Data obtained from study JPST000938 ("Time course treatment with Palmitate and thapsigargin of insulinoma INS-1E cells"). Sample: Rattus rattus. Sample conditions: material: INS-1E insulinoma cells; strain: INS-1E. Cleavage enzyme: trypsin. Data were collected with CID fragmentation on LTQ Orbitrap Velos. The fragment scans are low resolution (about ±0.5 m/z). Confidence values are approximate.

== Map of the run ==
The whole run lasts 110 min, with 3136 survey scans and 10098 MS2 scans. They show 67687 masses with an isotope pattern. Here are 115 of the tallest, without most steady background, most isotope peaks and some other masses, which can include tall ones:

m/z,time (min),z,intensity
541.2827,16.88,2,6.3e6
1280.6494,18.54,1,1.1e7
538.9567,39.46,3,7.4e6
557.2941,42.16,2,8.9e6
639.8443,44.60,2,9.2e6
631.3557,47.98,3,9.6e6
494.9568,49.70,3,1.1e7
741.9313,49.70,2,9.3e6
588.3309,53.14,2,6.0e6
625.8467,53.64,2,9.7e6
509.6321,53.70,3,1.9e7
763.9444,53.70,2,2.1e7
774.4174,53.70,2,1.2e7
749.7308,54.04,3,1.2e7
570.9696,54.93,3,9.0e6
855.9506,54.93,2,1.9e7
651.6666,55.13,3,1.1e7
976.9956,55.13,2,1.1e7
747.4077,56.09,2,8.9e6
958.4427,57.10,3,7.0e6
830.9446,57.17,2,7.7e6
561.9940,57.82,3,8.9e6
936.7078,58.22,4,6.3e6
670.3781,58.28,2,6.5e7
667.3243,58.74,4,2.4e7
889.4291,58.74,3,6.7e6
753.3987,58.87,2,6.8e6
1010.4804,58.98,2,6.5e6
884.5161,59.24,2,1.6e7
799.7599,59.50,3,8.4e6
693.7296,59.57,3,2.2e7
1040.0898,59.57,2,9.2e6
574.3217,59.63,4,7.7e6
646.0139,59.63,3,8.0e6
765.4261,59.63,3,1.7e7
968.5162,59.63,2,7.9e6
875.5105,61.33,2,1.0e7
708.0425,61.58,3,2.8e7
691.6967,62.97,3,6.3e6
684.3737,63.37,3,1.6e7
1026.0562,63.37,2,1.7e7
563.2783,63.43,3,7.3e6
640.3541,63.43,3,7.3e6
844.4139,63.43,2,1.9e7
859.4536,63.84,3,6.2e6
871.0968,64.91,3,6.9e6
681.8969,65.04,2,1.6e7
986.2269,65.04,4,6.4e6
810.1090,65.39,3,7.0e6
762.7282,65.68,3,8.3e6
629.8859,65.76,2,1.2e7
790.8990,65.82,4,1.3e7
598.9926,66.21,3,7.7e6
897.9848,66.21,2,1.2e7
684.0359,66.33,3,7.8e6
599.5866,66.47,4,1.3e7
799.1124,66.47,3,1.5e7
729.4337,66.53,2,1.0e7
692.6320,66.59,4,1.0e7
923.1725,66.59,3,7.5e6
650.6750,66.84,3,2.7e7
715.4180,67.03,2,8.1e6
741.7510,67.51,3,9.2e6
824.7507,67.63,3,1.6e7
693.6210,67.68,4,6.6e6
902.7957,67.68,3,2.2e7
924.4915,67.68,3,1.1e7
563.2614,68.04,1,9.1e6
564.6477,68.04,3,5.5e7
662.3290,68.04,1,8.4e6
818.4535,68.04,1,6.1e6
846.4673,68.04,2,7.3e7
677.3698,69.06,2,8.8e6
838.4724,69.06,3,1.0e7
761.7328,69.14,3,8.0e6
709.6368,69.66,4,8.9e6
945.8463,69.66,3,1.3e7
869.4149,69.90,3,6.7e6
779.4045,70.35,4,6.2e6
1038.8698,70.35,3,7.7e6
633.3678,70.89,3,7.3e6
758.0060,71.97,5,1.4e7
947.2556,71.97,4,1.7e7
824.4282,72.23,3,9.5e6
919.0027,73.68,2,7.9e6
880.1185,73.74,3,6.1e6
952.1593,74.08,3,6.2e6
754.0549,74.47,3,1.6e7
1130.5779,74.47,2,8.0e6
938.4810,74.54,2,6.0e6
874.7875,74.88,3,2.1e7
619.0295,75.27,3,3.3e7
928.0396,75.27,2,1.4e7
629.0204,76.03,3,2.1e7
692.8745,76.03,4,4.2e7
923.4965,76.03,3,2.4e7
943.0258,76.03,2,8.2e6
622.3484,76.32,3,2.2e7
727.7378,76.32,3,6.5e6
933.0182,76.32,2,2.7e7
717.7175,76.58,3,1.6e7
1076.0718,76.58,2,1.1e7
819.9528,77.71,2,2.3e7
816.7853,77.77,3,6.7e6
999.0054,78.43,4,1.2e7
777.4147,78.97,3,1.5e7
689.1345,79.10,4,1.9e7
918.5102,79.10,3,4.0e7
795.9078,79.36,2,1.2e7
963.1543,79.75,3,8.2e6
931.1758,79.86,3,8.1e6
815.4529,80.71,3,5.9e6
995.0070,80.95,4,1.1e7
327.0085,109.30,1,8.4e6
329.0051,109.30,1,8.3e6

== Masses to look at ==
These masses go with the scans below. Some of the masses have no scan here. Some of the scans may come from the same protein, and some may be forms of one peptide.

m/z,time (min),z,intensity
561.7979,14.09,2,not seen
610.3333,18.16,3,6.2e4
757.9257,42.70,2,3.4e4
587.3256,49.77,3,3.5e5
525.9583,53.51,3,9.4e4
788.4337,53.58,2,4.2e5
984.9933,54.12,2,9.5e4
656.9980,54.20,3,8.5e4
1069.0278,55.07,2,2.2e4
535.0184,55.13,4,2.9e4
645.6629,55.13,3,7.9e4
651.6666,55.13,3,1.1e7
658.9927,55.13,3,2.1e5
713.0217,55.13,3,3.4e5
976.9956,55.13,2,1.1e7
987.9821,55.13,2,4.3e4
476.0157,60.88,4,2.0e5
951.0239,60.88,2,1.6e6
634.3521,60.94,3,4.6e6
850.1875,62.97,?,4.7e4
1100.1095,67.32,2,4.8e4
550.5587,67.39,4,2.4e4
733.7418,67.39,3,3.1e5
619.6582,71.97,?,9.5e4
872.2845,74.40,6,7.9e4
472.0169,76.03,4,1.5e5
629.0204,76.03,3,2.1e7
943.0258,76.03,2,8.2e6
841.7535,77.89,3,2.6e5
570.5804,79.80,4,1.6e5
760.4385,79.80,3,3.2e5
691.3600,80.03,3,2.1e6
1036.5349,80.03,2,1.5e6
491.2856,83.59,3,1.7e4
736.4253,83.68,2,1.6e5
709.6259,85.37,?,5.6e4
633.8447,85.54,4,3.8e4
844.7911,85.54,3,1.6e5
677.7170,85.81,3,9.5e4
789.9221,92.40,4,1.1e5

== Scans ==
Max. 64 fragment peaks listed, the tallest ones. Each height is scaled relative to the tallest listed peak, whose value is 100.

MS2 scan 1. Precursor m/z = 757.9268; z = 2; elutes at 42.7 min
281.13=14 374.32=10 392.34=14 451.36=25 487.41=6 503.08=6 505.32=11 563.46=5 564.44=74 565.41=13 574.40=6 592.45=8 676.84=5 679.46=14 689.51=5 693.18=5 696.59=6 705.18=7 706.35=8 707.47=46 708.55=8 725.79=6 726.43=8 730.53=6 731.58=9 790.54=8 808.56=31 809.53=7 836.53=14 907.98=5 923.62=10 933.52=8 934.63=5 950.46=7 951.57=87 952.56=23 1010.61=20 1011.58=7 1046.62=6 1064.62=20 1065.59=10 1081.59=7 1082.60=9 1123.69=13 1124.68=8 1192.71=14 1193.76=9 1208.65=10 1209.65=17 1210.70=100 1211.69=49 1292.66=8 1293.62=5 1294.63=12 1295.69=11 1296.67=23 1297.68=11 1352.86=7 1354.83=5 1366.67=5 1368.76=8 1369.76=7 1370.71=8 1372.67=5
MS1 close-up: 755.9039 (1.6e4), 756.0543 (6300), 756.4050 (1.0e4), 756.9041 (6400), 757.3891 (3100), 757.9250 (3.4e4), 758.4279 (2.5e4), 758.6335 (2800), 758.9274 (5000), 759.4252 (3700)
Call: [+304.2054]-SLSDEDLK[+304.2054] (almost certain, 99%)
Ions assigned: y1 = 451.36 | y3 = 679.46 | y4 = 808.56 | y5 = 923.62 | y6 = 1010.61 | y7 = 1123.69 | b1 = 392.34 | b2 = 505.32 | b3 = 592.45 | b4 = 707.47 | b5 = 836.53 | b6 = 951.57 | b7 = 1064.62 | y4-H2O = 790.54 | b2-H2O = 487.41 | b3-H2O = 574.40 | b4-H2O = 689.51 | b6-H2O = 933.52 | b7-H2O = 1046.62 | y2 or a3 = 564.44 | b4 M+1 = 708.55 | y4 M+1 = 809.53 | b6-H2O M+1 = 934.63 | b6 M+1 = 952.56 | y6 M+1 = 1011.58 | b7 M+1 = 1065.59 | y7 M+1 = 1124.68

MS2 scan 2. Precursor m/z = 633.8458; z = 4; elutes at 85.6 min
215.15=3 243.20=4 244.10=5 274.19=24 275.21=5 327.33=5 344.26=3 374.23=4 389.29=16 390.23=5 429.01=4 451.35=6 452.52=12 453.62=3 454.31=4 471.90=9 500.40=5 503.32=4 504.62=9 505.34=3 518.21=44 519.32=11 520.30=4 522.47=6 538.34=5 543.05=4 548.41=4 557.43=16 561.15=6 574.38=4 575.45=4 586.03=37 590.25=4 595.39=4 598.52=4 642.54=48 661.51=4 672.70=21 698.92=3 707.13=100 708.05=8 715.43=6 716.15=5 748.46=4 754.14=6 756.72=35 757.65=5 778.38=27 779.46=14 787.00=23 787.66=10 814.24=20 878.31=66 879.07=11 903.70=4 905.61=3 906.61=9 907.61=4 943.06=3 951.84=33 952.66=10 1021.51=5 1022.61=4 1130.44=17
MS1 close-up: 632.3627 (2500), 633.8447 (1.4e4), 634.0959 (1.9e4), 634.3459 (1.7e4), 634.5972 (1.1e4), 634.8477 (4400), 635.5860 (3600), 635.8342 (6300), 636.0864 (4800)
Call: [+304.2054]-RLAEEPLGLEVDQFLEDVR (almost certain, 99%)
Ions assigned: y2 = 274.19 | y3 = 389.29 | y4 = 518.21 | y6 = 778.38 | y7 = 906.61 | y8 = 1021.51 | b2 = 574.38 | b5 = 903.70 | b5++ = 452.52 | b8++ = 586.03 | b9++ = 642.54 | b10++ = 707.13 | b11++ = 756.72 | b12++ = 814.24 | b13++ = 878.31 | b14++ = 951.84 | b17++ = 1130.44 | b2-NH3 or b7++ = 557.43 | y3 M+1 = 390.23 | y4 M+1 = 519.32 | y6 M+1 = 779.46 | y7 M+1 = 907.61 | y8 M+1 = 1022.61

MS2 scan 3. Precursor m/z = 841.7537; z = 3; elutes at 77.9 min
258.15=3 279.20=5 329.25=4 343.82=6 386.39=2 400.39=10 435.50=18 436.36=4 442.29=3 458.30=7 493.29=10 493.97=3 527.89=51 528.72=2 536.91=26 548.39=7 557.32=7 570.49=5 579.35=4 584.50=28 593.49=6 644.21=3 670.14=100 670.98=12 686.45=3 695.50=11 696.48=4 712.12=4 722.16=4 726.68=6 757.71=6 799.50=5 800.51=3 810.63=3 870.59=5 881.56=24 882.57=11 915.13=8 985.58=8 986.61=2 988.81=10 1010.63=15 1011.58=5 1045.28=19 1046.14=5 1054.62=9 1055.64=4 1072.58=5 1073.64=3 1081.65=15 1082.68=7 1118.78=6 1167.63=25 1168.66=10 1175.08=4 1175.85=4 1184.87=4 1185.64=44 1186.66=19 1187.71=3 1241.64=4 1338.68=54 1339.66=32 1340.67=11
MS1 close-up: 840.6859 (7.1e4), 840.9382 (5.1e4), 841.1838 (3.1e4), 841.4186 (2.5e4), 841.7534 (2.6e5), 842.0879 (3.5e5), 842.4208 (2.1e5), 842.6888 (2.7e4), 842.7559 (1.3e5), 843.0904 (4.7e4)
Call: [+304.2054]-HDELADSLPC[+57.0215]AEGEFIFLR (almost certain, 99%)
Ions assigned: y4 = 548.39 | y5 = 695.50 | y7 = 881.56 | y8 = 1010.63 | y9 = 1081.65 | y10 = 1241.64 | y11 = 1338.68 | y11++ = 670.14 | y12++ = 726.68 | b1 = 442.29 | b2 = 557.32 | b2++ = 279.20 | b3 = 686.45 | b3++ = 343.82 | b4 = 799.50 | b4++ = 400.39 | b5 = 870.59 | b6 = 985.58 | b6++ = 493.29 | b7 = 1072.58 | b7++ = 536.91 | b8 = 1185.64 | b8++ = 593.49 | b10++ = 722.16 | b14++ = 915.13 | b15++ = 988.81 | b16++ = 1045.28 | b17++ = 1118.78 | b18++ = 1175.08 | b7-H2O = 1054.62 | b7-H2O++ = 527.89 | b8-H2O = 1167.63 | b8-H2O++ = 584.50 | y5 M+1 = 696.48 | b4 M+1 = 800.51 | y7 M+1 = 882.57 | b6 M+1 = 986.61 | y8 M+1 = 1011.58 | b7-H2O M+1 = 1055.64 | b7 M+1 = 1073.64 | y9 M+1 = 1082.68 | b8-H2O M+1 = 1168.66 | b8 M+1 = 1186.66 | y11 M+1 = 1339.66

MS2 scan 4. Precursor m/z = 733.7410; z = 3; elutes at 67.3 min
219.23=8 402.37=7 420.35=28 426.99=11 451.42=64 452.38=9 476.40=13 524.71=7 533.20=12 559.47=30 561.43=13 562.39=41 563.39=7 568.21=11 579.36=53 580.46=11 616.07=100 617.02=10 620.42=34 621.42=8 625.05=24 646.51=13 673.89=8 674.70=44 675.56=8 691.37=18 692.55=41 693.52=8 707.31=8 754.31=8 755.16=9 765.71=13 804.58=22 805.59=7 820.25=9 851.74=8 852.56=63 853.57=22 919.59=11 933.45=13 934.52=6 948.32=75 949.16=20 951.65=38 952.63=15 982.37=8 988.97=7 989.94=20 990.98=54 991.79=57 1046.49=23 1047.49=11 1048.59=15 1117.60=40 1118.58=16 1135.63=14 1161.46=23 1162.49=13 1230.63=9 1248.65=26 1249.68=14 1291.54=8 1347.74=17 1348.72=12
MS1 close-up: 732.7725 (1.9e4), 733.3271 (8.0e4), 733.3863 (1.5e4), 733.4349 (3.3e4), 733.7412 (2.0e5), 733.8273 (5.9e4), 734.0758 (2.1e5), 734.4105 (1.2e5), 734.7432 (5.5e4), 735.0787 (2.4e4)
Call: [+304.2054]-SEVLADESIVC[+57.0215]LQK[+304.2054] (almost certain, 99%)
Ions assigned: y1 = 451.42 | y2 = 579.36 | y3 = 692.55 | y4 = 852.56 | y4++ = 426.99 | y5 = 951.65 | y5++ = 476.40 | b3 = 620.42 | b5 = 804.58 | b6 = 919.59 | b7 = 1048.59 | b7++ = 524.71 | b8 = 1135.63 | b9 = 1248.65 | b9++ = 625.05 | b10 = 1347.74 | b10++ = 674.70 | b11++ = 754.31 | y2-H2O = 561.43 | y2-NH3 = 562.39 | b8-H2O = 1117.60 | b8-H2O++ = 559.47 | b9-H2O++ = 616.07 | y1 M+1 = 452.38 | y2-NH3 M+1 = 563.39 | y2 M+1 = 580.46 | b3 M+1 = 621.42 | y3 M+1 = 693.52 | b5 M+1 = 805.59 | y4 M+1 = 853.57 | y5 M+1 = 952.63 | b8-H2O M+1 = 1118.58 | b9 M+1 = 1249.68 | b10 M+1 = 1348.72

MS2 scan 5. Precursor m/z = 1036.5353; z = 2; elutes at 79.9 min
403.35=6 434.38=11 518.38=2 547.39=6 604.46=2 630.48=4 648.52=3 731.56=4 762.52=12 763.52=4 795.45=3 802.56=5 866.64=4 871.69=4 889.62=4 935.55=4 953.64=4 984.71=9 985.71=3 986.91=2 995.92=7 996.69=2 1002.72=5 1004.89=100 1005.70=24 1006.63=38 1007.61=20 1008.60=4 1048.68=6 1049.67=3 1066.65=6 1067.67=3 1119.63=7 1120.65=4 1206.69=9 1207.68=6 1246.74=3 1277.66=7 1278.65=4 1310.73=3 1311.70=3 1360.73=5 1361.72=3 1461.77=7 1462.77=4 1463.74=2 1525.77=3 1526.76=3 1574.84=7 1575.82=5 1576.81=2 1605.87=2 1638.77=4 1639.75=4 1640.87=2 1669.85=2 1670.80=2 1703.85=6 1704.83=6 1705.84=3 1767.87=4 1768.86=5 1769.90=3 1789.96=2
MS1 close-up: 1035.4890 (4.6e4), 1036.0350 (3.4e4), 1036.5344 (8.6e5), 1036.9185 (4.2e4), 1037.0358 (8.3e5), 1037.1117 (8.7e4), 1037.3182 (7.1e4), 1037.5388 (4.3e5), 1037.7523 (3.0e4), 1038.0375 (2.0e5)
Call: [+304.2054]-ELTM[+15.9949]ASLPFPFDVER (almost certain, 99%)
Ions assigned: y3 = 403.35 | y4 = 518.38 | y6 = 762.52 | y8 = 1006.63 | y9 = 1119.63 | y10 = 1206.69 | y11 = 1277.66 | y13 = 1525.77 | b1 = 434.38 | b2 = 547.39 | b3 = 648.52 | b4 = 795.45 | b5 = 866.64 | b6 = 953.64 | b7 = 1066.65 | b9 = 1310.73 | b12 = 1669.85 | b3-H2O = 630.48 | b6-H2O = 935.55 | b7-H2O = 1048.68 | y8 M+1 = 1007.61 | b7-H2O M+1 = 1049.67 | b7 M+1 = 1067.67 | y9 M+1 = 1120.65 | y10 M+1 = 1207.68 | y11 M+1 = 1278.65 | b9 M+1 = 1311.70 | b12 M+1 = 1670.80

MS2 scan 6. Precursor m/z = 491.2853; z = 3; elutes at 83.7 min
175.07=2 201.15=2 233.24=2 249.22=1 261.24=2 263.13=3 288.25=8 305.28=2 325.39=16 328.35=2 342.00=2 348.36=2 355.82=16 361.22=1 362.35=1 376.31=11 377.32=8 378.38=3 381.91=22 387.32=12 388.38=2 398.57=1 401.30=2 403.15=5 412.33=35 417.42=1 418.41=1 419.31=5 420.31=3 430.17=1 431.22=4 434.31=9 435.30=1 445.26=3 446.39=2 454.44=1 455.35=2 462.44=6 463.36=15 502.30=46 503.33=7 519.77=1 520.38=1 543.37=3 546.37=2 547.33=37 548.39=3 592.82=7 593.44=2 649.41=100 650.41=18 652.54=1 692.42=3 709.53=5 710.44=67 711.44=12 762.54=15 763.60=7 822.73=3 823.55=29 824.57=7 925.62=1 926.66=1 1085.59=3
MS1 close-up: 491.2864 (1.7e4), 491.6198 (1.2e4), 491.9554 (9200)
Call: [+304.2054]-ELYLFDVLR (almost certain, 99%)
Ions assigned: y1 = 175.07 | y2 = 288.25 | y3 = 387.32 | y4 = 502.30 | y5++ = 325.39 | y6 = 762.54 | y6++ = 381.91 | y7++ = 463.36 | b1 = 434.31 | b2 = 547.33 | b3 = 710.44 | b3++ = 355.82 | b4 = 823.55 | b4++ = 412.33 | b6 = 1085.59 | b6++ = 543.37 | b7++ = 592.82 | b3-H2O = 692.42 | y5 or b8++ = 649.41 | y3 M+1 = 388.38 | b1 M+1 = 435.30 | y4 M+1 = 503.33 | b2 M+1 = 548.39 | b3 M+1 = 711.44 | y6 M+1 = 763.60 | b4 M+1 = 824.57

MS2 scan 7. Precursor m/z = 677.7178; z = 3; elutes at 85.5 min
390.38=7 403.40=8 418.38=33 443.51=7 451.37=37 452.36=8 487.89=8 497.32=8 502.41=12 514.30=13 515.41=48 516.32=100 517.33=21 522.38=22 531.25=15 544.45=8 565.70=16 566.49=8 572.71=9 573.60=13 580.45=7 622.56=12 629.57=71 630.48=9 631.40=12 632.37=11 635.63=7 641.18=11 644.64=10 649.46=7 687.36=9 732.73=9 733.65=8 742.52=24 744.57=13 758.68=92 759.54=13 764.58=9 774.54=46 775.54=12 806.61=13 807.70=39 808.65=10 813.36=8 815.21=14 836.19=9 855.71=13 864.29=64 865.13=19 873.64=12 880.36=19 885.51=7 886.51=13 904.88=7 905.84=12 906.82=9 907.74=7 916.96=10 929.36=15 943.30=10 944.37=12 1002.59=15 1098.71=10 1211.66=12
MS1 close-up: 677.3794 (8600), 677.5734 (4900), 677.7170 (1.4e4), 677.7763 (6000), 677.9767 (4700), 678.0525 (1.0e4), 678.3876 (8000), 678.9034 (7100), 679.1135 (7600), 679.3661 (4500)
Call: [+304.2054]-ILQDIDRELDLVER (almost certain, 99%)
Ions assigned: y3 = 403.40 | y4 = 516.32 | y5 = 631.40 | y6 = 744.57 | y7 = 873.64 | y8++ = 515.41 | y9++ = 572.71 | y10++ = 629.57 | y11++ = 687.36 | y13++ = 807.70 | b1 = 418.38 | b2 = 531.25 | b4 = 774.54 | b6 = 1002.59 | b8++ = 644.64 | b10++ = 758.68 | b11++ = 815.21 | b12++ = 864.29 | b13++ = 929.36 | a1 = 390.38 | y4 M+1 = 517.33 | b4 M+1 = 775.54

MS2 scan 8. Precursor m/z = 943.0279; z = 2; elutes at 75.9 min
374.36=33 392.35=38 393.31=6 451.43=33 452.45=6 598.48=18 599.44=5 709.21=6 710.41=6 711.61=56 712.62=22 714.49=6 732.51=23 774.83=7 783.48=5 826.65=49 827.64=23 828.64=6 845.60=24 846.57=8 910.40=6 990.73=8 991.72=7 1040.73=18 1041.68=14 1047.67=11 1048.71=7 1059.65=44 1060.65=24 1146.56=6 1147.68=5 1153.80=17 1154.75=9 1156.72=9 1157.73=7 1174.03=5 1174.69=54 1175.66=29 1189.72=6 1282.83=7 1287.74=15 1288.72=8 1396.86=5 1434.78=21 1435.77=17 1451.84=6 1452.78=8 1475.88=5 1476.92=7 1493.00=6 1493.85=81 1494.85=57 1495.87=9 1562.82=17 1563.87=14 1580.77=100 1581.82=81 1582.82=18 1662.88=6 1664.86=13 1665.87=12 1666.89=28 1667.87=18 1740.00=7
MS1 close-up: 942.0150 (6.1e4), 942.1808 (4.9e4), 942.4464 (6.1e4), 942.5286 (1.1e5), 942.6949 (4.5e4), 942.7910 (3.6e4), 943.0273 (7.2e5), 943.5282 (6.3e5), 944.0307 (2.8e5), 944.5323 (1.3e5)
Call: [+304.2054]-SPNELVDDLFK[+304.2054] (almost certain, 99%)
Ions assigned: y1 = 451.43 | y2 = 598.48 | y3 = 711.61 | y4 = 826.65 | y6 = 1040.73 | y7 = 1153.80 | y8 = 1282.83 | y9 = 1396.86 | y10 = 1493.85 | b1 = 392.35 | b4 = 732.51 | b5 = 845.60 | b7 = 1059.65 | b8 = 1174.69 | b9 = 1287.74 | b10 = 1434.78 | y10-H2O = 1475.88 | y10-NH3 = 1476.92 | b4-H2O = 714.49 | b8-H2O = 1156.72 | b1 M+1 = 393.31 | y1 M+1 = 452.45 | y2 M+1 = 599.44 | y3 M+1 = 712.62 | y4 M+1 = 827.64 | b5 M+1 = 846.57 | b7 M+1 = 1060.65 | y7 M+1 = 1154.75 | b8 M+1 = 1175.66 | b9 M+1 = 1288.72 | b10 M+1 = 1435.77 | y10 M+1 = 1494.85

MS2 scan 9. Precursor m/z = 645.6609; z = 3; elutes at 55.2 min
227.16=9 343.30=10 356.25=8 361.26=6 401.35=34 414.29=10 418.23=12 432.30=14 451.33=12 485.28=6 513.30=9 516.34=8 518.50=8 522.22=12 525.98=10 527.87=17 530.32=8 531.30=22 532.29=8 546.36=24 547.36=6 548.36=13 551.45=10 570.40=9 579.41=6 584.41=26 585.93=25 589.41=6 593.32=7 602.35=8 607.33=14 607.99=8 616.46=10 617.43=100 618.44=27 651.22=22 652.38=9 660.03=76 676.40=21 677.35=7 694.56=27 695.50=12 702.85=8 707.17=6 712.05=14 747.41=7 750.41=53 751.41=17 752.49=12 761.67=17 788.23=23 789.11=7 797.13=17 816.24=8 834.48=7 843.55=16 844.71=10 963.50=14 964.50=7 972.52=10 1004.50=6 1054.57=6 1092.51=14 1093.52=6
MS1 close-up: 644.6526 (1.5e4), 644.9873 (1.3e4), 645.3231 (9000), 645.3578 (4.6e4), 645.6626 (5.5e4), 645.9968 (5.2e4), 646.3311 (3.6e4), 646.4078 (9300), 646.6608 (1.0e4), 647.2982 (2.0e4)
Call: [+304.2054]-LGAAPEEES[-18.0106]AYVAGER (highly likely, 85%)
Ions assigned: y3 = 361.26 | y4 = 432.30 | y5 = 531.30 | y8 = 834.48 | y9 = 963.50 | y10 = 1092.51 | y12++ = 660.03 | b3 = 546.36 | b4 = 617.43 | b6 = 843.55 | b7 = 972.52 | b8++ = 551.45 | b9++ = 585.93 | b11++ = 702.85 | b13++ = 788.23 | y3-H2O = 343.30 | y4-H2O = 414.29 | y5-H2O = 513.30 | y6-H2O = 676.40 | y7-H2O = 747.41 | y11-H2O++ = 602.35 | y15-H2O++ = 750.41 | a3 = 518.50 | a4 = 589.41 | y5 M+1 = 532.29 | b3 M+1 = 547.36 | b4 M+1 = 618.44 | b6 M+1 = 844.71 | y9 M+1 = 964.50 | y10 M+1 = 1093.52

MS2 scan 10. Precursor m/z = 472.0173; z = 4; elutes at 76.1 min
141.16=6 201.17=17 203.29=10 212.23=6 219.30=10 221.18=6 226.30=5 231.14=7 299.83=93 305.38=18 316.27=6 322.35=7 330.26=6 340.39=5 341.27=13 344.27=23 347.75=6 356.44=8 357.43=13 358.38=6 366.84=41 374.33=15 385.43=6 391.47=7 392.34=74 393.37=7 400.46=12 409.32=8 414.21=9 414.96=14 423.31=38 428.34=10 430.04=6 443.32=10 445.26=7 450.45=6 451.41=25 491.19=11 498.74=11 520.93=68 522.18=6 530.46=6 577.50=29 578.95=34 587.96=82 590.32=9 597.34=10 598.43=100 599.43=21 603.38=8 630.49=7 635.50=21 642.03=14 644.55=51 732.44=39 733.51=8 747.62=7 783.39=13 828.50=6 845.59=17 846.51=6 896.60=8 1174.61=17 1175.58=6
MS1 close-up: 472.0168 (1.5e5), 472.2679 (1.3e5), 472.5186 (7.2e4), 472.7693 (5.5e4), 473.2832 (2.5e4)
The same neutral mass as scan 8, in a different charge state and at about the same time. Recurring here: scan 8's b1, b4, b5, b8, y1 and y2.
Call: [+304.2054]-SPNELVDDLFK[+304.2054] (almost certain, 99%)
Ions assigned: y1 = 451.41 | y1++ = 226.30 | y2 = 598.43 | y2++ = 299.83 | y3++ = 356.44 | y6++ = 520.93 | y7++ = 577.50 | y8++ = 642.03 | y10++ = 747.62 | b1 = 392.34 | b3 = 603.38 | b4 = 732.44 | b4++ = 366.84 | b5 = 845.59 | b5++ = 423.31 | b7++ = 530.46 | b8 = 1174.61 | b8++ = 587.96 | b9++ = 644.55 | b5-NH3 = 828.50 | b8-H2O++ = 578.95 | b9-H2O++ = 635.50 | b5-H2O++ or y4++ = 414.21 | b1 M+1 = 393.37 | y2 M+1 = 599.43 | b4 M+1 = 733.51 | b5 M+1 = 846.51 | b8 M+1 = 1175.58

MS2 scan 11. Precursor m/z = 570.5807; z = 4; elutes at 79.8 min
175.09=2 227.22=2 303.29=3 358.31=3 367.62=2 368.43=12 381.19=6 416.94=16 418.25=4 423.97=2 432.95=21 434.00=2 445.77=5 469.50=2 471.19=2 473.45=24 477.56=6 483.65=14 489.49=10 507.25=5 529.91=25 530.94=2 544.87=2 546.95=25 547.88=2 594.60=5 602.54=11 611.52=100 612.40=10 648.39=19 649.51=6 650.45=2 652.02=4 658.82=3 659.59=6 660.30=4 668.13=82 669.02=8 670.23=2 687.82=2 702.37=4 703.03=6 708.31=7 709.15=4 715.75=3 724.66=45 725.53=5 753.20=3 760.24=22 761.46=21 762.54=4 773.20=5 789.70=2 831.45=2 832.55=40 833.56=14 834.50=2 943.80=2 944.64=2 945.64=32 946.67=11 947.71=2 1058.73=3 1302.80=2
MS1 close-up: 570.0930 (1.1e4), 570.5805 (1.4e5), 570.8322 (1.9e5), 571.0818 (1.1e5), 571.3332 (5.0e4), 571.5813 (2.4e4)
Call: [+304.2054]-LDDLALLEDLEK[+304.2054]QR (almost certain, 99%)
Ions assigned: y1 = 175.09 | y2 = 303.29 | y3++ = 368.43 | y4++ = 432.95 | y5++ = 489.49 | y6++ = 546.95 | y7++ = 611.52 | y8++ = 668.13 | y8+++ = 445.77 | y9++ = 724.66 | y9+++ = 483.65 | y10++ = 760.24 | y10+++ = 507.25 | b1 = 418.25 | b3 = 648.39 | b5 = 832.55 | b5++ = 416.94 | b6 = 945.64 | b6++ = 473.45 | b7 = 1058.73 | b7++ = 529.91 | b8++ = 594.60 | b9 = 1302.80 | b9++ = 652.02 | b11++ = 773.20 | y7-H2O++ = 602.54 | b3 M+1 = 649.51 | b5 M+1 = 833.56 | b6 M+1 = 946.67

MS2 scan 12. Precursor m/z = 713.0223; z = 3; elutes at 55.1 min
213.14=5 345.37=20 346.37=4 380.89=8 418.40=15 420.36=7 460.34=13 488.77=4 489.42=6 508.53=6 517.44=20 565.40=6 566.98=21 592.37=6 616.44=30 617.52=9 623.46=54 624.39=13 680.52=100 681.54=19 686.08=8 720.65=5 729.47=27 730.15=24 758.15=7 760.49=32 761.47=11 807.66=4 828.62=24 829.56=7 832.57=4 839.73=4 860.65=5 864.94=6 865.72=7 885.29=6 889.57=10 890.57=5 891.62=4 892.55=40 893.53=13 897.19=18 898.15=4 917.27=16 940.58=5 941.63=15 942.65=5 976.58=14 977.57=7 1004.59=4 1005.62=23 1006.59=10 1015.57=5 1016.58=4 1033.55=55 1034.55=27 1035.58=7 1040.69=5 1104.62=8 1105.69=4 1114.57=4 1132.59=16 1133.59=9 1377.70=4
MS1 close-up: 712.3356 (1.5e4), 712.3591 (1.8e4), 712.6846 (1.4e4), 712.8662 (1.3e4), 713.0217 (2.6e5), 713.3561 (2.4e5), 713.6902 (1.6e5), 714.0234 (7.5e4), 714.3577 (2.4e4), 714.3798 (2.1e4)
Call: [+304.2054]-IM[+15.9949]DPN[+0.9840]IVGSEHYDVAR (highly likely, 95%)
Ions assigned: y3 = 345.37 | y4 = 460.34 | y5 = 623.46 | y6 = 760.49 | y6++ = 380.89 | y7 = 889.57 | y8 = 976.58 | y8++ = 488.77 | y9 = 1033.55 | y9++ = 517.44 | y10 = 1132.59 | y10++ = 566.98 | y13++ = 729.47 | y15++ = 860.65 | b1 = 418.40 | b2 = 565.40 | b5 = 892.55 | b6 = 1005.62 | b7 = 1104.62 | b10 = 1377.70 | b11++ = 758.15 | b12++ = 839.73 | b13++ = 897.19 | y9-H2O = 1015.57 | y9-H2O++ = 508.53 | b3 or b10-H2O++ = 680.52 | y5 M+1 = 624.39 | y6 M+1 = 761.47 | y7 M+1 = 890.57 | b5 M+1 = 893.53 | y8 M+1 = 977.57 | b6 M+1 = 1006.59 | y9 M+1 = 1034.55 | b7 M+1 = 1105.69 | y10 M+1 = 1133.59

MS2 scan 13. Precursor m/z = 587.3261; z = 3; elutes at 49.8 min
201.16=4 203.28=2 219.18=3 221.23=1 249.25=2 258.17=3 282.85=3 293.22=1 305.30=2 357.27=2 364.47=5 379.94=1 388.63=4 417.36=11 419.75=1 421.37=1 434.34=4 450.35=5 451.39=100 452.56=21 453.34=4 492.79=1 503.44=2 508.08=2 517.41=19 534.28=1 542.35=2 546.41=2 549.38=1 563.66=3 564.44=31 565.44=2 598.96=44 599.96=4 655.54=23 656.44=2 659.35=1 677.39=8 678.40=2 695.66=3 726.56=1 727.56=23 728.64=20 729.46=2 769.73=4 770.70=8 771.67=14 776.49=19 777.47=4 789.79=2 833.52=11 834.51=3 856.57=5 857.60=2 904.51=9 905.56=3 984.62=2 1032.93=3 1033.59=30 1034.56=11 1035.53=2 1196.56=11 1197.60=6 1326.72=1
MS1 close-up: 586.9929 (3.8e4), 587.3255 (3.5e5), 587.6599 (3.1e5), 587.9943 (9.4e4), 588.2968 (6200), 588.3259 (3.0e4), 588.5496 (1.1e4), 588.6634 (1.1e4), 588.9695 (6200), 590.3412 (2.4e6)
Call: [+304.2054]-EDQVGAEYLK[+304.2054] (almost certain, 99%)
Ions assigned: y1 = 451.39 | y2 = 564.44 | y2++ = 282.85 | y3 = 727.56 | y3++ = 364.47 | y4 = 856.57 | y6 = 984.62 | y7++ = 542.35 | b1 = 434.34 | b2 = 549.38 | b3 = 677.39 | b4 = 776.49 | b5 = 833.52 | b5++ = 417.36 | b6 = 904.51 | b7 = 1033.59 | b7++ = 517.41 | b8 = 1196.56 | b8++ = 598.96 | b9++ = 655.54 | y1 M+1 = 452.56 | y2 M+1 = 565.44 | b3 M+1 = 678.40 | b4 M+1 = 777.47 | b5 M+1 = 834.51 | y4 M+1 = 857.60 | b6 M+1 = 905.56 | b7 M+1 = 1034.56 | b8 M+1 = 1197.60

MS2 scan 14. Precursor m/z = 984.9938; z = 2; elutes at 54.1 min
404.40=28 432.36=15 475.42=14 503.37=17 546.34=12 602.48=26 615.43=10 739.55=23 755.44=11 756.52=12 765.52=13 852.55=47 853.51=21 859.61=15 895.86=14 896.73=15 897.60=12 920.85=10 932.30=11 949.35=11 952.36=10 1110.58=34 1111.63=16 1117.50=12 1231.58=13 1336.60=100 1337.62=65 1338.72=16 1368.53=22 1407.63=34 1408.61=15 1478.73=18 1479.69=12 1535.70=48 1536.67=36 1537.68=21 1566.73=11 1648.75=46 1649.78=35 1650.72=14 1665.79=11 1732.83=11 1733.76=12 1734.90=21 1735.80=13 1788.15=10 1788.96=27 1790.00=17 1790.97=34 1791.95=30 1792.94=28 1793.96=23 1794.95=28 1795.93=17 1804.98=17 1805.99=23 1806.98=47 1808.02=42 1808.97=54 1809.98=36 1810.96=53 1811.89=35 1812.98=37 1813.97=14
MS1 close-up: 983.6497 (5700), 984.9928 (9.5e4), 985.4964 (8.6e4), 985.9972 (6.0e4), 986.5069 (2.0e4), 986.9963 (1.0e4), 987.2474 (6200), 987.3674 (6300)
Call: unassigned

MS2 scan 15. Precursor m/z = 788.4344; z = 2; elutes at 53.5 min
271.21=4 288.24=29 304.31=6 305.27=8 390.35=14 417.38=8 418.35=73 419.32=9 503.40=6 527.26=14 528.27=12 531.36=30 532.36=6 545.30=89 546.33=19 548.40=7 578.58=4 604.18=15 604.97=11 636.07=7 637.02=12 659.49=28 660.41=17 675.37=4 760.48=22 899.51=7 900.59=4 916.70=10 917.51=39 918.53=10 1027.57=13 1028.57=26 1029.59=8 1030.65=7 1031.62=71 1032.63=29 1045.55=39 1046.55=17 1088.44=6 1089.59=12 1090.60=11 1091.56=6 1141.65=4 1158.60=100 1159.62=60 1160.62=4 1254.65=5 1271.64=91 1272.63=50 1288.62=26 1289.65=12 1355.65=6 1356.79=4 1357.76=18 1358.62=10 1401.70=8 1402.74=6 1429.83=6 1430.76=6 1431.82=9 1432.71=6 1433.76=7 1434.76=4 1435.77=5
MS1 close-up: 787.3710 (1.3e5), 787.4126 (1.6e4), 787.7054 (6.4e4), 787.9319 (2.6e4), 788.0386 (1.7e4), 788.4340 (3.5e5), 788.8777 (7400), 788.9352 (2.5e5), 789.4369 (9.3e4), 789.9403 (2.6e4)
Call: [+304.2054]-LLQEQDQELR (almost certain, 99%)
Ions assigned: y2 = 288.24 | y3 = 417.38 | y4 = 545.30 | y5 = 660.41 | y7 = 917.51 | y8 = 1045.55 | y9 = 1158.60 | b1 = 418.35 | b2 = 531.36 | b3 = 659.49 | b5 = 916.70 | b6 = 1031.62 | b8 = 1288.62 | b9 = 1401.70 | y2-NH3 = 271.21 | y4-H2O = 527.26 | y8-H2O = 1027.57 | y8-NH3 = 1028.57 | b8-NH3 = 1271.64 | a1 = 390.35 | a2 = 503.40 | a4 = 760.48 | b1 M+1 = 419.32 | b2 M+1 = 532.36 | y4 M+1 = 546.33 | y7 M+1 = 918.53 | y8-NH3 M+1 = 1029.59 | b6 M+1 = 1032.63 | y8 M+1 = 1046.55 | b8-NH3 M+1 = 1272.63 | b8 M+1 = 1289.65 | b9 M+1 = 1402.74

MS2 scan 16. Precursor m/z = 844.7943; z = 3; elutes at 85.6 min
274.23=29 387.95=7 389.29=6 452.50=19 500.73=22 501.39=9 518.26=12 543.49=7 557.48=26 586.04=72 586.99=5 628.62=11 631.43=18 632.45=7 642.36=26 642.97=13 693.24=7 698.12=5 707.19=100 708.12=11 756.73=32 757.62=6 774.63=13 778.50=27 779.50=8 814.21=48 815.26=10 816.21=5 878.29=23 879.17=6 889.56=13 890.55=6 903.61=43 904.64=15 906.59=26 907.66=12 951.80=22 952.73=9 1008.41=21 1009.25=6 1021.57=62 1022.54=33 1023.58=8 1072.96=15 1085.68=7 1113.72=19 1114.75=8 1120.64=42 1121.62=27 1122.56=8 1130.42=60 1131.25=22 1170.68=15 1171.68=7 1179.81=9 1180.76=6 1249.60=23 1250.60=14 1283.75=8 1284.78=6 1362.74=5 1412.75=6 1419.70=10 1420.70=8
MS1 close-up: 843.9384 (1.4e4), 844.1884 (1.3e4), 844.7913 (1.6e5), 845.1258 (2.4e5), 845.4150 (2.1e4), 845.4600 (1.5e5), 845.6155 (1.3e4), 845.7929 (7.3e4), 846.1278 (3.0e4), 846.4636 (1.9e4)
The same neutral mass as scan 2, at another charge and at about the same time. Recurring here: that scan's b14++, b17++, y2, y3, y4, y6, y7 and y8.
Call: [+304.2054]-RLAEEPLGLEVDQFLEDVR (almost certain, 99%)
Ions assigned: y2 = 274.23 | y3 = 389.29 | y4 = 518.26 | y5 = 631.43 | y6 = 778.50 | y7 = 906.59 | y8 = 1021.57 | y9 = 1120.64 | y10 = 1249.60 | y11 = 1362.74 | y12 = 1419.70 | b4 = 774.63 | b4++ = 387.95 | b5 = 903.61 | b5++ = 452.50 | b6++ = 500.73 | b7 = 1113.72 | b8++ = 586.04 | b9 = 1283.75 | b9++ = 642.36 | b10 = 1412.75 | b10++ = 707.19 | b11++ = 756.73 | b12++ = 814.21 | b13++ = 878.29 | b14++ = 951.80 | b15++ = 1008.41 | b16++ = 1072.96 | b17++ = 1130.42 | b18++ = 1179.81 | y7-NH3 = 889.56 | b10-H2O++ = 698.12 | a7 = 1085.68 | b2-NH3 or b7++ = 557.48 | b8 or b18-H2O++ = 1170.68 | y5 M+1 = 632.45 | y6 M+1 = 779.50 | y7-NH3 M+1 = 890.55 | b5 M+1 = 904.64 | y7 M+1 = 907.66 | y8 M+1 = 1022.54 | b7 M+1 = 1114.75 | y9 M+1 = 1121.62 | y10 M+1 = 1250.60 | b9 M+1 = 1284.78 | y12 M+1 = 1420.70

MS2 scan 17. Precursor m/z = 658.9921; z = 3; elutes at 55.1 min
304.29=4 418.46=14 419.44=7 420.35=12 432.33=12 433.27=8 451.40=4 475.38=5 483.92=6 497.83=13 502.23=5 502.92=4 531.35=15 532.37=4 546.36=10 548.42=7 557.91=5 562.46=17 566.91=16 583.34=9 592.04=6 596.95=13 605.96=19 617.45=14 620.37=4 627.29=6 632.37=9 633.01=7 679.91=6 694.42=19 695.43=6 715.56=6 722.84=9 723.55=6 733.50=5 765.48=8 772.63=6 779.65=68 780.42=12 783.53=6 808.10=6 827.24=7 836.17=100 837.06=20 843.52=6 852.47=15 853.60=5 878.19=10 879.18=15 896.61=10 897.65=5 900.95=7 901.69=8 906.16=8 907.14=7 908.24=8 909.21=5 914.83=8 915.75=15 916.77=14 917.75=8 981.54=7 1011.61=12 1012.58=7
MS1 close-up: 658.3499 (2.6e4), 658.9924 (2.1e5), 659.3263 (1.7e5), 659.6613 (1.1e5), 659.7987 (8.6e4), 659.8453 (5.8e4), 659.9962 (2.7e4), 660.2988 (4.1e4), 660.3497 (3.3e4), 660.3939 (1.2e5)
Against scan 9, the neutral mass is about 39.99 Da heavier. Shared peaks include scan 9's b3, b4, b6, y4 and y5. Moved by the same mass, divided by the ion's charge: that scan's b9++ to 605.96, b11++ to 722.84, b13++ to 808.10, y12++ to 679.91.
Call: [+304.2054]-LGAAPEEESAYVAGER, carrying a sodium ion in place of a proton (+21.982 Da) at an undetermined site (highly likely, 90%)
Ions assigned: y2 = 304.29 | y4 = 432.33 | y5 = 531.35 | y6 = 694.42 | y7 = 765.48 | y8 = 852.47 | y9 = 981.54 | y10++ = 566.91 | y12++ = 679.91 | y13++ = 715.56 | y15++ = 779.65 | b2 = 475.38 | b3 = 546.36 | b4 = 617.45 | b6 = 843.52 | b8++ = 562.46 | b9++ = 605.96 | b11++ = 722.84 | b12++ = 772.63 | b13++ = 808.10 | b14++ = 836.17 | b15++ = 900.95 | b9-H2O++ = 596.95 | b10-H2O++ = 632.37 | b1 or y8-NH3++ = 418.46 | y5 M+1 = 532.37 | y6 M+1 = 695.43 | y8 M+1 = 853.60

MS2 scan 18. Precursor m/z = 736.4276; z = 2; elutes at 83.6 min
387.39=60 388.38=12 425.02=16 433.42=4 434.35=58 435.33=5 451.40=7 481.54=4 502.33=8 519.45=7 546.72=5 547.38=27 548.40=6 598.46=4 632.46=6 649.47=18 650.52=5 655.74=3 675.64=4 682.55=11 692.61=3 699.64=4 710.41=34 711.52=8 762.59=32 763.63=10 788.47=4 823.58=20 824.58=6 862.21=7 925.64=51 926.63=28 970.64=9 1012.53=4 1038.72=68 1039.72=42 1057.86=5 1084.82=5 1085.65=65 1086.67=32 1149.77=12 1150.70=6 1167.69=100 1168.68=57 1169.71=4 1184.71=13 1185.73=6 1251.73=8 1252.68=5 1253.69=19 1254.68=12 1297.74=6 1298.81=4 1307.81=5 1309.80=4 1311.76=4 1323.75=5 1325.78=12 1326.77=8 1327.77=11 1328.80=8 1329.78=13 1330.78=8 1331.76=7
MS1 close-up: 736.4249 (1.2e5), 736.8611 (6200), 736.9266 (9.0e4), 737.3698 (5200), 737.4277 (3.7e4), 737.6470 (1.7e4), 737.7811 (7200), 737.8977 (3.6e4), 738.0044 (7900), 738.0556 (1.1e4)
The same neutral mass as scan 6, in a different charge state and at about the same time. Shared peaks include scan 6's b1, b2, b3, b4, b6, y3, y4 and y6.
Call: [+304.2054]-ELYLFDVLR (almost certain, 99%)
Ions assigned: y3 = 387.39 | y4 = 502.33 | y5 = 649.47 | y6 = 762.59 | y7 = 925.64 | y8 = 1038.72 | b1 = 434.35 | b2 = 547.38 | b3 = 710.41 | b4 = 823.58 | b5 = 970.64 | b6 = 1085.65 | b7 = 1184.71 | b8 = 1297.74 | y5-NH3 = 632.46 | b3-H2O = 692.61 | a2 = 519.45 | a3 = 682.55 | y3 M+1 = 388.38 | b1 M+1 = 435.33 | b2 M+1 = 548.40 | y5 M+1 = 650.52 | b3 M+1 = 711.52 | y6 M+1 = 763.63 | b4 M+1 = 824.58 | y7 M+1 = 926.63 | y8 M+1 = 1039.72 | b6 M+1 = 1086.67 | b7 M+1 = 1185.73 | b8 M+1 = 1298.81

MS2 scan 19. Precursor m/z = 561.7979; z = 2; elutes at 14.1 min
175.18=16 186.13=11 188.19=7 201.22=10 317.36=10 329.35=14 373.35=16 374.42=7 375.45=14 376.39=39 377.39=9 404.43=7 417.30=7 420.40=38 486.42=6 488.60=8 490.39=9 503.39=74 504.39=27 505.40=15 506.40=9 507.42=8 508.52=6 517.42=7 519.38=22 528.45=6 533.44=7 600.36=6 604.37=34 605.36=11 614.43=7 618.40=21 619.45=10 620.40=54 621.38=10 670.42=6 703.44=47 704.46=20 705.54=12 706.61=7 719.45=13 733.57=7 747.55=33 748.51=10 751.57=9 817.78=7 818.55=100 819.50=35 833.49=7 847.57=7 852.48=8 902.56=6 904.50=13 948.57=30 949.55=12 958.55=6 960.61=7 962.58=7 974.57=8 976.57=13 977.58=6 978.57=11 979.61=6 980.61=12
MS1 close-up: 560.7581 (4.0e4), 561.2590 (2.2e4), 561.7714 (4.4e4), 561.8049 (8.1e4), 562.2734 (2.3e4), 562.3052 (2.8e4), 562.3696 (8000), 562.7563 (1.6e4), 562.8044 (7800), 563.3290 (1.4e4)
Call: unidentified

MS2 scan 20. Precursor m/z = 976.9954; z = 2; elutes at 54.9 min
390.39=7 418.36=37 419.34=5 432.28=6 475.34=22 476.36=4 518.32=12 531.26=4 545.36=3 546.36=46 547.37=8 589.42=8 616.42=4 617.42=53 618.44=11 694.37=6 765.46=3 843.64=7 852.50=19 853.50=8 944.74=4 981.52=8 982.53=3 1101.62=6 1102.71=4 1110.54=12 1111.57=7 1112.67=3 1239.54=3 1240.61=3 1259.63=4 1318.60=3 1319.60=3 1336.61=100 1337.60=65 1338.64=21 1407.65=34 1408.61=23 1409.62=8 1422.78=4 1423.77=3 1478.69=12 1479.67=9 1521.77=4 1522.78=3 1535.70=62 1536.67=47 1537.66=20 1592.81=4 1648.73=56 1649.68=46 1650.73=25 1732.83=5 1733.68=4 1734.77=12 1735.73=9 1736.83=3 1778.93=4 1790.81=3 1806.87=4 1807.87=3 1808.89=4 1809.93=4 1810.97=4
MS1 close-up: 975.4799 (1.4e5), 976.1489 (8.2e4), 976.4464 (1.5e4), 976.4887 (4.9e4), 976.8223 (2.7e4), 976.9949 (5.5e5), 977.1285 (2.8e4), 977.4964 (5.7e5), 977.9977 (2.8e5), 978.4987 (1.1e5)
Compared with scan 9, this peptide measures about 18.02 Da heavier. Shared peaks include that scan's b3, b4, b6, y4 and y5. Moved by the same mass: scan 9's y8 to 852.50, y9 to 981.52, y10 to 1110.54.
Call: [+304.2054]-LGAAPEEESAYVAGER (almost certain, 99%)
Ions assigned: y4 = 432.28 | y5 = 531.26 | y6 = 694.37 | y7 = 765.46 | y8 = 852.50 | y9 = 981.52 | y10 = 1110.54 | y11 = 1239.54 | y12 = 1336.61 | y13 = 1407.65 | y14 = 1478.69 | y15 = 1535.70 | b1 = 418.36 | b2 = 475.34 | b3 = 546.36 | b4 = 617.42 | b6 = 843.64 | b8 = 1101.62 | b10 = 1259.63 | b11 = 1422.78 | b12 = 1521.77 | b13 = 1592.81 | b15 = 1778.93 | y12-H2O = 1318.60 | a1 = 390.39 | a3 = 518.32 | a4 = 589.42 | b1 M+1 = 419.34 | b2 M+1 = 476.36 | b3 M+1 = 547.37 | b4 M+1 = 618.44 | y8 M+1 = 853.50 | y9 M+1 = 982.53 | b8 M+1 = 1102.71 | y10 M+1 = 1111.57 | y12 M+1 = 1337.60 | y13 M+1 = 1408.61 | b11 M+1 = 1423.77 | y14 M+1 = 1479.67 | b12 M+1 = 1522.78 | y15 M+1 = 1536.67

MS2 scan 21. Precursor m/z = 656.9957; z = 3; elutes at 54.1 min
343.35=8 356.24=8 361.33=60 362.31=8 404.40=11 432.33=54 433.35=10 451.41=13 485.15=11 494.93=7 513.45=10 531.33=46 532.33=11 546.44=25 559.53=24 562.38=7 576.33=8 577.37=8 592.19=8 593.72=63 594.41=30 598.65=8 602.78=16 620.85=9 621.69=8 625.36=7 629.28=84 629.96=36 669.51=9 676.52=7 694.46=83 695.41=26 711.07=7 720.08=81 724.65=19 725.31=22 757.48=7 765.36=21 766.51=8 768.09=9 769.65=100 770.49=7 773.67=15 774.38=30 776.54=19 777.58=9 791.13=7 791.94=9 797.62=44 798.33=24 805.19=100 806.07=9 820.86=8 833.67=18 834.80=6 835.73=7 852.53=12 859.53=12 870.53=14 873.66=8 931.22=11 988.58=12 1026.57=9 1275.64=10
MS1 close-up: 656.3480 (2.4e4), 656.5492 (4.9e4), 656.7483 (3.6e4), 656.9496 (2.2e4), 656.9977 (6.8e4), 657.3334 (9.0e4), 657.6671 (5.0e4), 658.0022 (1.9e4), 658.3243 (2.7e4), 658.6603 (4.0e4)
Against scan 20, this peptide measures about 15.99 Da heavier. Shared peaks include that scan's b3, y4, y5, y6, y7 and y8. Shifted by that mass: scan 20's b6 to 859.53, b10 to 1275.64.
Call: [+304.2054]-LGAAP[+15.9949]EEESAYVAGER (more likely than not, 70%)
Ions assigned: y3 = 361.33 | y4 = 432.33 | y5 = 531.33 | y6 = 694.46 | y7 = 765.36 | y8 = 852.53 | y15++ = 776.54 | b3 = 546.44 | b6 = 859.53 | b7 = 988.58 | b7++ = 494.93 | b8++ = 559.53 | b9++ = 602.78 | b10 = 1275.64 | b11++ = 720.08 | b12++ = 769.65 | b13++ = 805.19 | b14++ = 833.67 | y3-H2O = 343.35 | y6-H2O = 676.52 | b11-H2O++ = 711.07 | y3 M+1 = 362.31 | y4 M+1 = 433.35 | y5 M+1 = 532.33 | y6 M+1 = 695.41 | y7 M+1 = 766.51

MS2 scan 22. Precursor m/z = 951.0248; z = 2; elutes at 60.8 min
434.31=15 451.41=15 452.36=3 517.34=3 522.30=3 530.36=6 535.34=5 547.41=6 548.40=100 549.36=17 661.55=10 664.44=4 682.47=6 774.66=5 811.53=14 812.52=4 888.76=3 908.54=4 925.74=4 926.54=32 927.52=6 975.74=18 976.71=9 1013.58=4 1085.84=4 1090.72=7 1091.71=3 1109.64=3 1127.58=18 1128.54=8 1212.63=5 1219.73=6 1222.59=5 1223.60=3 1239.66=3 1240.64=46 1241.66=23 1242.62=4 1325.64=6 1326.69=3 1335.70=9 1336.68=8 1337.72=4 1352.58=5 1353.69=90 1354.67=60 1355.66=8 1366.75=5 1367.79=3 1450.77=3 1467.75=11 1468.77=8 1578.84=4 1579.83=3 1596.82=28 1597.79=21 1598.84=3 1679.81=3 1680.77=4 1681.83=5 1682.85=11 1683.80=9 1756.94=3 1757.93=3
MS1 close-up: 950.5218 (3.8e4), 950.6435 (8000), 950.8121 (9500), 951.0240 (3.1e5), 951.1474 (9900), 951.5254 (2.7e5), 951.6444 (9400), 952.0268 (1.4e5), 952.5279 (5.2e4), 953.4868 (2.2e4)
Call: [+304.2054]-ETFEDSNLLPK[+304.2054] (almost certain, 99%)
Ions assigned: y1 = 451.41 | y2 = 548.40 | y3 = 661.55 | y4 = 774.66 | y5 = 888.76 | y6 = 975.74 | y7 = 1090.72 | y8 = 1219.73 | y9 = 1366.75 | y10 = 1467.75 | b1 = 434.31 | b2 = 535.34 | b3 = 682.47 | b4 = 811.53 | b5 = 926.54 | b6 = 1013.58 | b7 = 1127.58 | b8 = 1240.64 | b9 = 1353.69 | b10 = 1450.77 | y2-H2O = 530.36 | b2-H2O = 517.34 | b3-H2O = 664.44 | b5-H2O = 908.54 | b7-H2O = 1109.64 | b8-H2O = 1222.59 | b9-H2O = 1335.70 | a8 = 1212.63 | y1 M+1 = 452.36 | y2 M+1 = 549.36 | b4 M+1 = 812.52 | b5 M+1 = 927.52 | y6 M+1 = 976.71 | y7 M+1 = 1091.71 | b7 M+1 = 1128.54 | b8 M+1 = 1241.66 | b9 M+1 = 1354.67 | y9 M+1 = 1367.79 | y10 M+1 = 1468.77

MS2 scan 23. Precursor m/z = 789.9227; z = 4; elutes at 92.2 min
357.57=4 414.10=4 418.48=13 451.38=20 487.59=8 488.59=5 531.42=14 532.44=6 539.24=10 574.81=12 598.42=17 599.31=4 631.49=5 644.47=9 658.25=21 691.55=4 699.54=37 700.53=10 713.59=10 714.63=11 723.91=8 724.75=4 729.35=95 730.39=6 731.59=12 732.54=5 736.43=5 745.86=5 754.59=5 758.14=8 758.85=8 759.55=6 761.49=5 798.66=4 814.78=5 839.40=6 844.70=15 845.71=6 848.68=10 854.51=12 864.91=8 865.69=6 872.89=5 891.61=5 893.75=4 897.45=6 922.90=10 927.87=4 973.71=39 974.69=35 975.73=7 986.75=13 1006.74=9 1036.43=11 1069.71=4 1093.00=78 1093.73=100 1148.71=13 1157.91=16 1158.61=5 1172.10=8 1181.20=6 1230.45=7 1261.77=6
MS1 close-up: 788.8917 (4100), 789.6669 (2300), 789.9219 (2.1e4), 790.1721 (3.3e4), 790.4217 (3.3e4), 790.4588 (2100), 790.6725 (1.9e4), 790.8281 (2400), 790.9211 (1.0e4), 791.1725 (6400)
Call: [+304.2054]-LILSLEPDEDPLC[+57.0215]M[+31.9898]LLLIDHMALR (less likely, 15%); else [+304.2054]-LILSLEPDEDPLC[+57.0215]MLLLIDHM[+31.9898]ALR (less likely, 10%); else [+304.2054]-LPAGSSIEDHTSEGAPIPPVSSNGTK[+304.2054] (less likely, 5%)
Ions assigned (top candidate): y12++ = 759.55 | y14++ = 864.91 | y16++ = 986.75 | y18++ = 1093.00 | b1 = 418.48 | b2 = 531.42 | b3 = 644.47 | b4 = 731.59 | b5 = 844.70 | b6 = 973.71 | b6++ = 487.59 | b4-H2O = 713.59 | b13-H2O++ = 891.61 | y16+++ or b9++ = 658.25 | b2 M+1 = 532.44 | b4 M+1 = 732.54 | b5 M+1 = 845.71

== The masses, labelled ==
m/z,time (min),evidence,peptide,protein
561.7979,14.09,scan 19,no label,-
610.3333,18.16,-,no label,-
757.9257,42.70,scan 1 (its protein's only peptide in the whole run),[+304.2054]-SLSDEDLK[+304.2054],Psd3 (rests on one peptide)
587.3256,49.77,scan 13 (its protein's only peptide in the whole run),[+304.2054]-EDQVGAEYLK[+304.2054],Unk (rests on one peptide)
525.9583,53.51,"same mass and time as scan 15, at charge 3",[+304.2054]-LLQEQDQELR,Prc1
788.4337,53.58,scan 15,[+304.2054]-LLQEQDQELR,Prc1
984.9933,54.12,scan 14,no label,-
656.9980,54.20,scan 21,[+304.2054]-LGAAP[+15.9949]EEESAYVAGER (uncertain),"Nsfl1c, if the peptide is right"
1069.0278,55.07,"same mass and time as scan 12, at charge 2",[+304.2054]-IM[+15.9949]DPN[+0.9840]IVGSEHYDVAR,Atp5f1b
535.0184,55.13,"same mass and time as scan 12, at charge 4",[+304.2054]-IM[+15.9949]DPN[+0.9840]IVGSEHYDVAR,Atp5f1b
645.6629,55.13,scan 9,[+304.2054]-LGAAPEEES[-18.0106]AYVAGER,Nsfl1c
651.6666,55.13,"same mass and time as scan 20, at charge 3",[+304.2054]-LGAAPEEESAYVAGER,Nsfl1c
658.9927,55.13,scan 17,"[+304.2054]-LGAAPEEESAYVAGER plus a sodium ion in place of a proton (+21.982 Da), site not determined",Nsfl1c
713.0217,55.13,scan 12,[+304.2054]-IM[+15.9949]DPN[+0.9840]IVGSEHYDVAR,Atp5f1b
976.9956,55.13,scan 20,[+304.2054]-LGAAPEEESAYVAGER,Nsfl1c
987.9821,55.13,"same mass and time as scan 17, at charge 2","[+304.2054]-LGAAPEEESAYVAGER, carrying a sodium ion in place of a proton (+21.982 Da) at an undetermined site",Nsfl1c
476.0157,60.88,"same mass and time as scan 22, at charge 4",[+304.2054]-ETFEDSNLLPK[+304.2054],Asns
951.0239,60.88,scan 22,[+304.2054]-ETFEDSNLLPK[+304.2054],Asns
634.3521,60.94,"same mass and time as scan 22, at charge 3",[+304.2054]-ETFEDSNLLPK[+304.2054],Asns
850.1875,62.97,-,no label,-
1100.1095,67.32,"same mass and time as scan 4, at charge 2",[+304.2054]-SEVLADESIVC[+57.0215]LQK[+304.2054],Prc1
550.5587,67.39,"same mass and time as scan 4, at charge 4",[+304.2054]-SEVLADESIVC[+57.0215]LQK[+304.2054],Prc1
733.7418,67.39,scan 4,[+304.2054]-SEVLADESIVC[+57.0215]LQK[+304.2054],Prc1
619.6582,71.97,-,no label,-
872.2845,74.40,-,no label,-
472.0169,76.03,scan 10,[+304.2054]-SPNELVDDLFK[+304.2054],Nsfl1c
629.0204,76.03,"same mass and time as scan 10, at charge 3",[+304.2054]-SPNELVDDLFK[+304.2054],Nsfl1c
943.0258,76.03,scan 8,[+304.2054]-SPNELVDDLFK[+304.2054],Nsfl1c
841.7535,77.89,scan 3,[+304.2054]-HDELADSLPC[+57.0215]AEGEFIFLR,Xrn2
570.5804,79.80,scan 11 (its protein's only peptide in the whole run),[+304.2054]-LDDLALLEDLEK[+304.2054]QR,Prp4k (rests on one peptide)
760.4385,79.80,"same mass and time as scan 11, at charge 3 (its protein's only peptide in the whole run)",[+304.2054]-LDDLALLEDLEK[+304.2054]QR,Prp4k (rests on one peptide)
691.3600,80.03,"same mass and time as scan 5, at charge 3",[+304.2054]-ELTM[+15.9949]ASLPFPFDVER,Xrn2
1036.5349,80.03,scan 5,[+304.2054]-ELTM[+15.9949]ASLPFPFDVER,Xrn2
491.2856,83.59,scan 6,[+304.2054]-ELYLFDVLR,Asns
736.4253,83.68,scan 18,[+304.2054]-ELYLFDVLR,Asns
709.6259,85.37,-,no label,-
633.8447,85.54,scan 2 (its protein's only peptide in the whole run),[+304.2054]-RLAEEPLGLEVDQFLEDVR,Nop53 (rests on one peptide)
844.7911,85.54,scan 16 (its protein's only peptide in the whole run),[+304.2054]-RLAEEPLGLEVDQFLEDVR,Nop53 (rests on one peptide)
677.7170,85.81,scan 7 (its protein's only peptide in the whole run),[+304.2054]-ILQDIDRELDLVER,Pclo (rests on one peptide)
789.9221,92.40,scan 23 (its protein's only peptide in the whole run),[+304.2054]-LILSLEPDEDPLC[+57.0215]M[+31.9898]LLLIDHMALR (only a guess),"Tcf25, if the peptide is right (rests on one peptide)"

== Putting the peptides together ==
- Scans 3 and 5: 2 peptides of 5'-3' exoribonuclease (Xrn2, A6K799, Rattus norvegicus). These scans cover residues 287-305 and 316-330 of its 951 residues.
- Scans 4 and 15: 2 peptides of Protein regulator of cytokinesis 1 (Prc1, A0A8I6APJ5, Rattus norvegicus). These scans cover residues 4-17 and 123-132 of its 620 residues.
- Scans 6, 18 and 22: 2 peptides of Asparagine synthetase [glutamine-hydrolyzing] (Asns, P49088, Rattus norvegicus). These scans cover residues 396-404 and 450-460 of its 561 residues.
- Scans 8, 9, 10, 17 and 20: 2 peptides of NSFL1 cofactor p47 (Nsfl1c, O35987, Rattus norvegicus). These scans cover residues 114-124 and 157-172 of its 370 residues. Scan 21 may belong here too.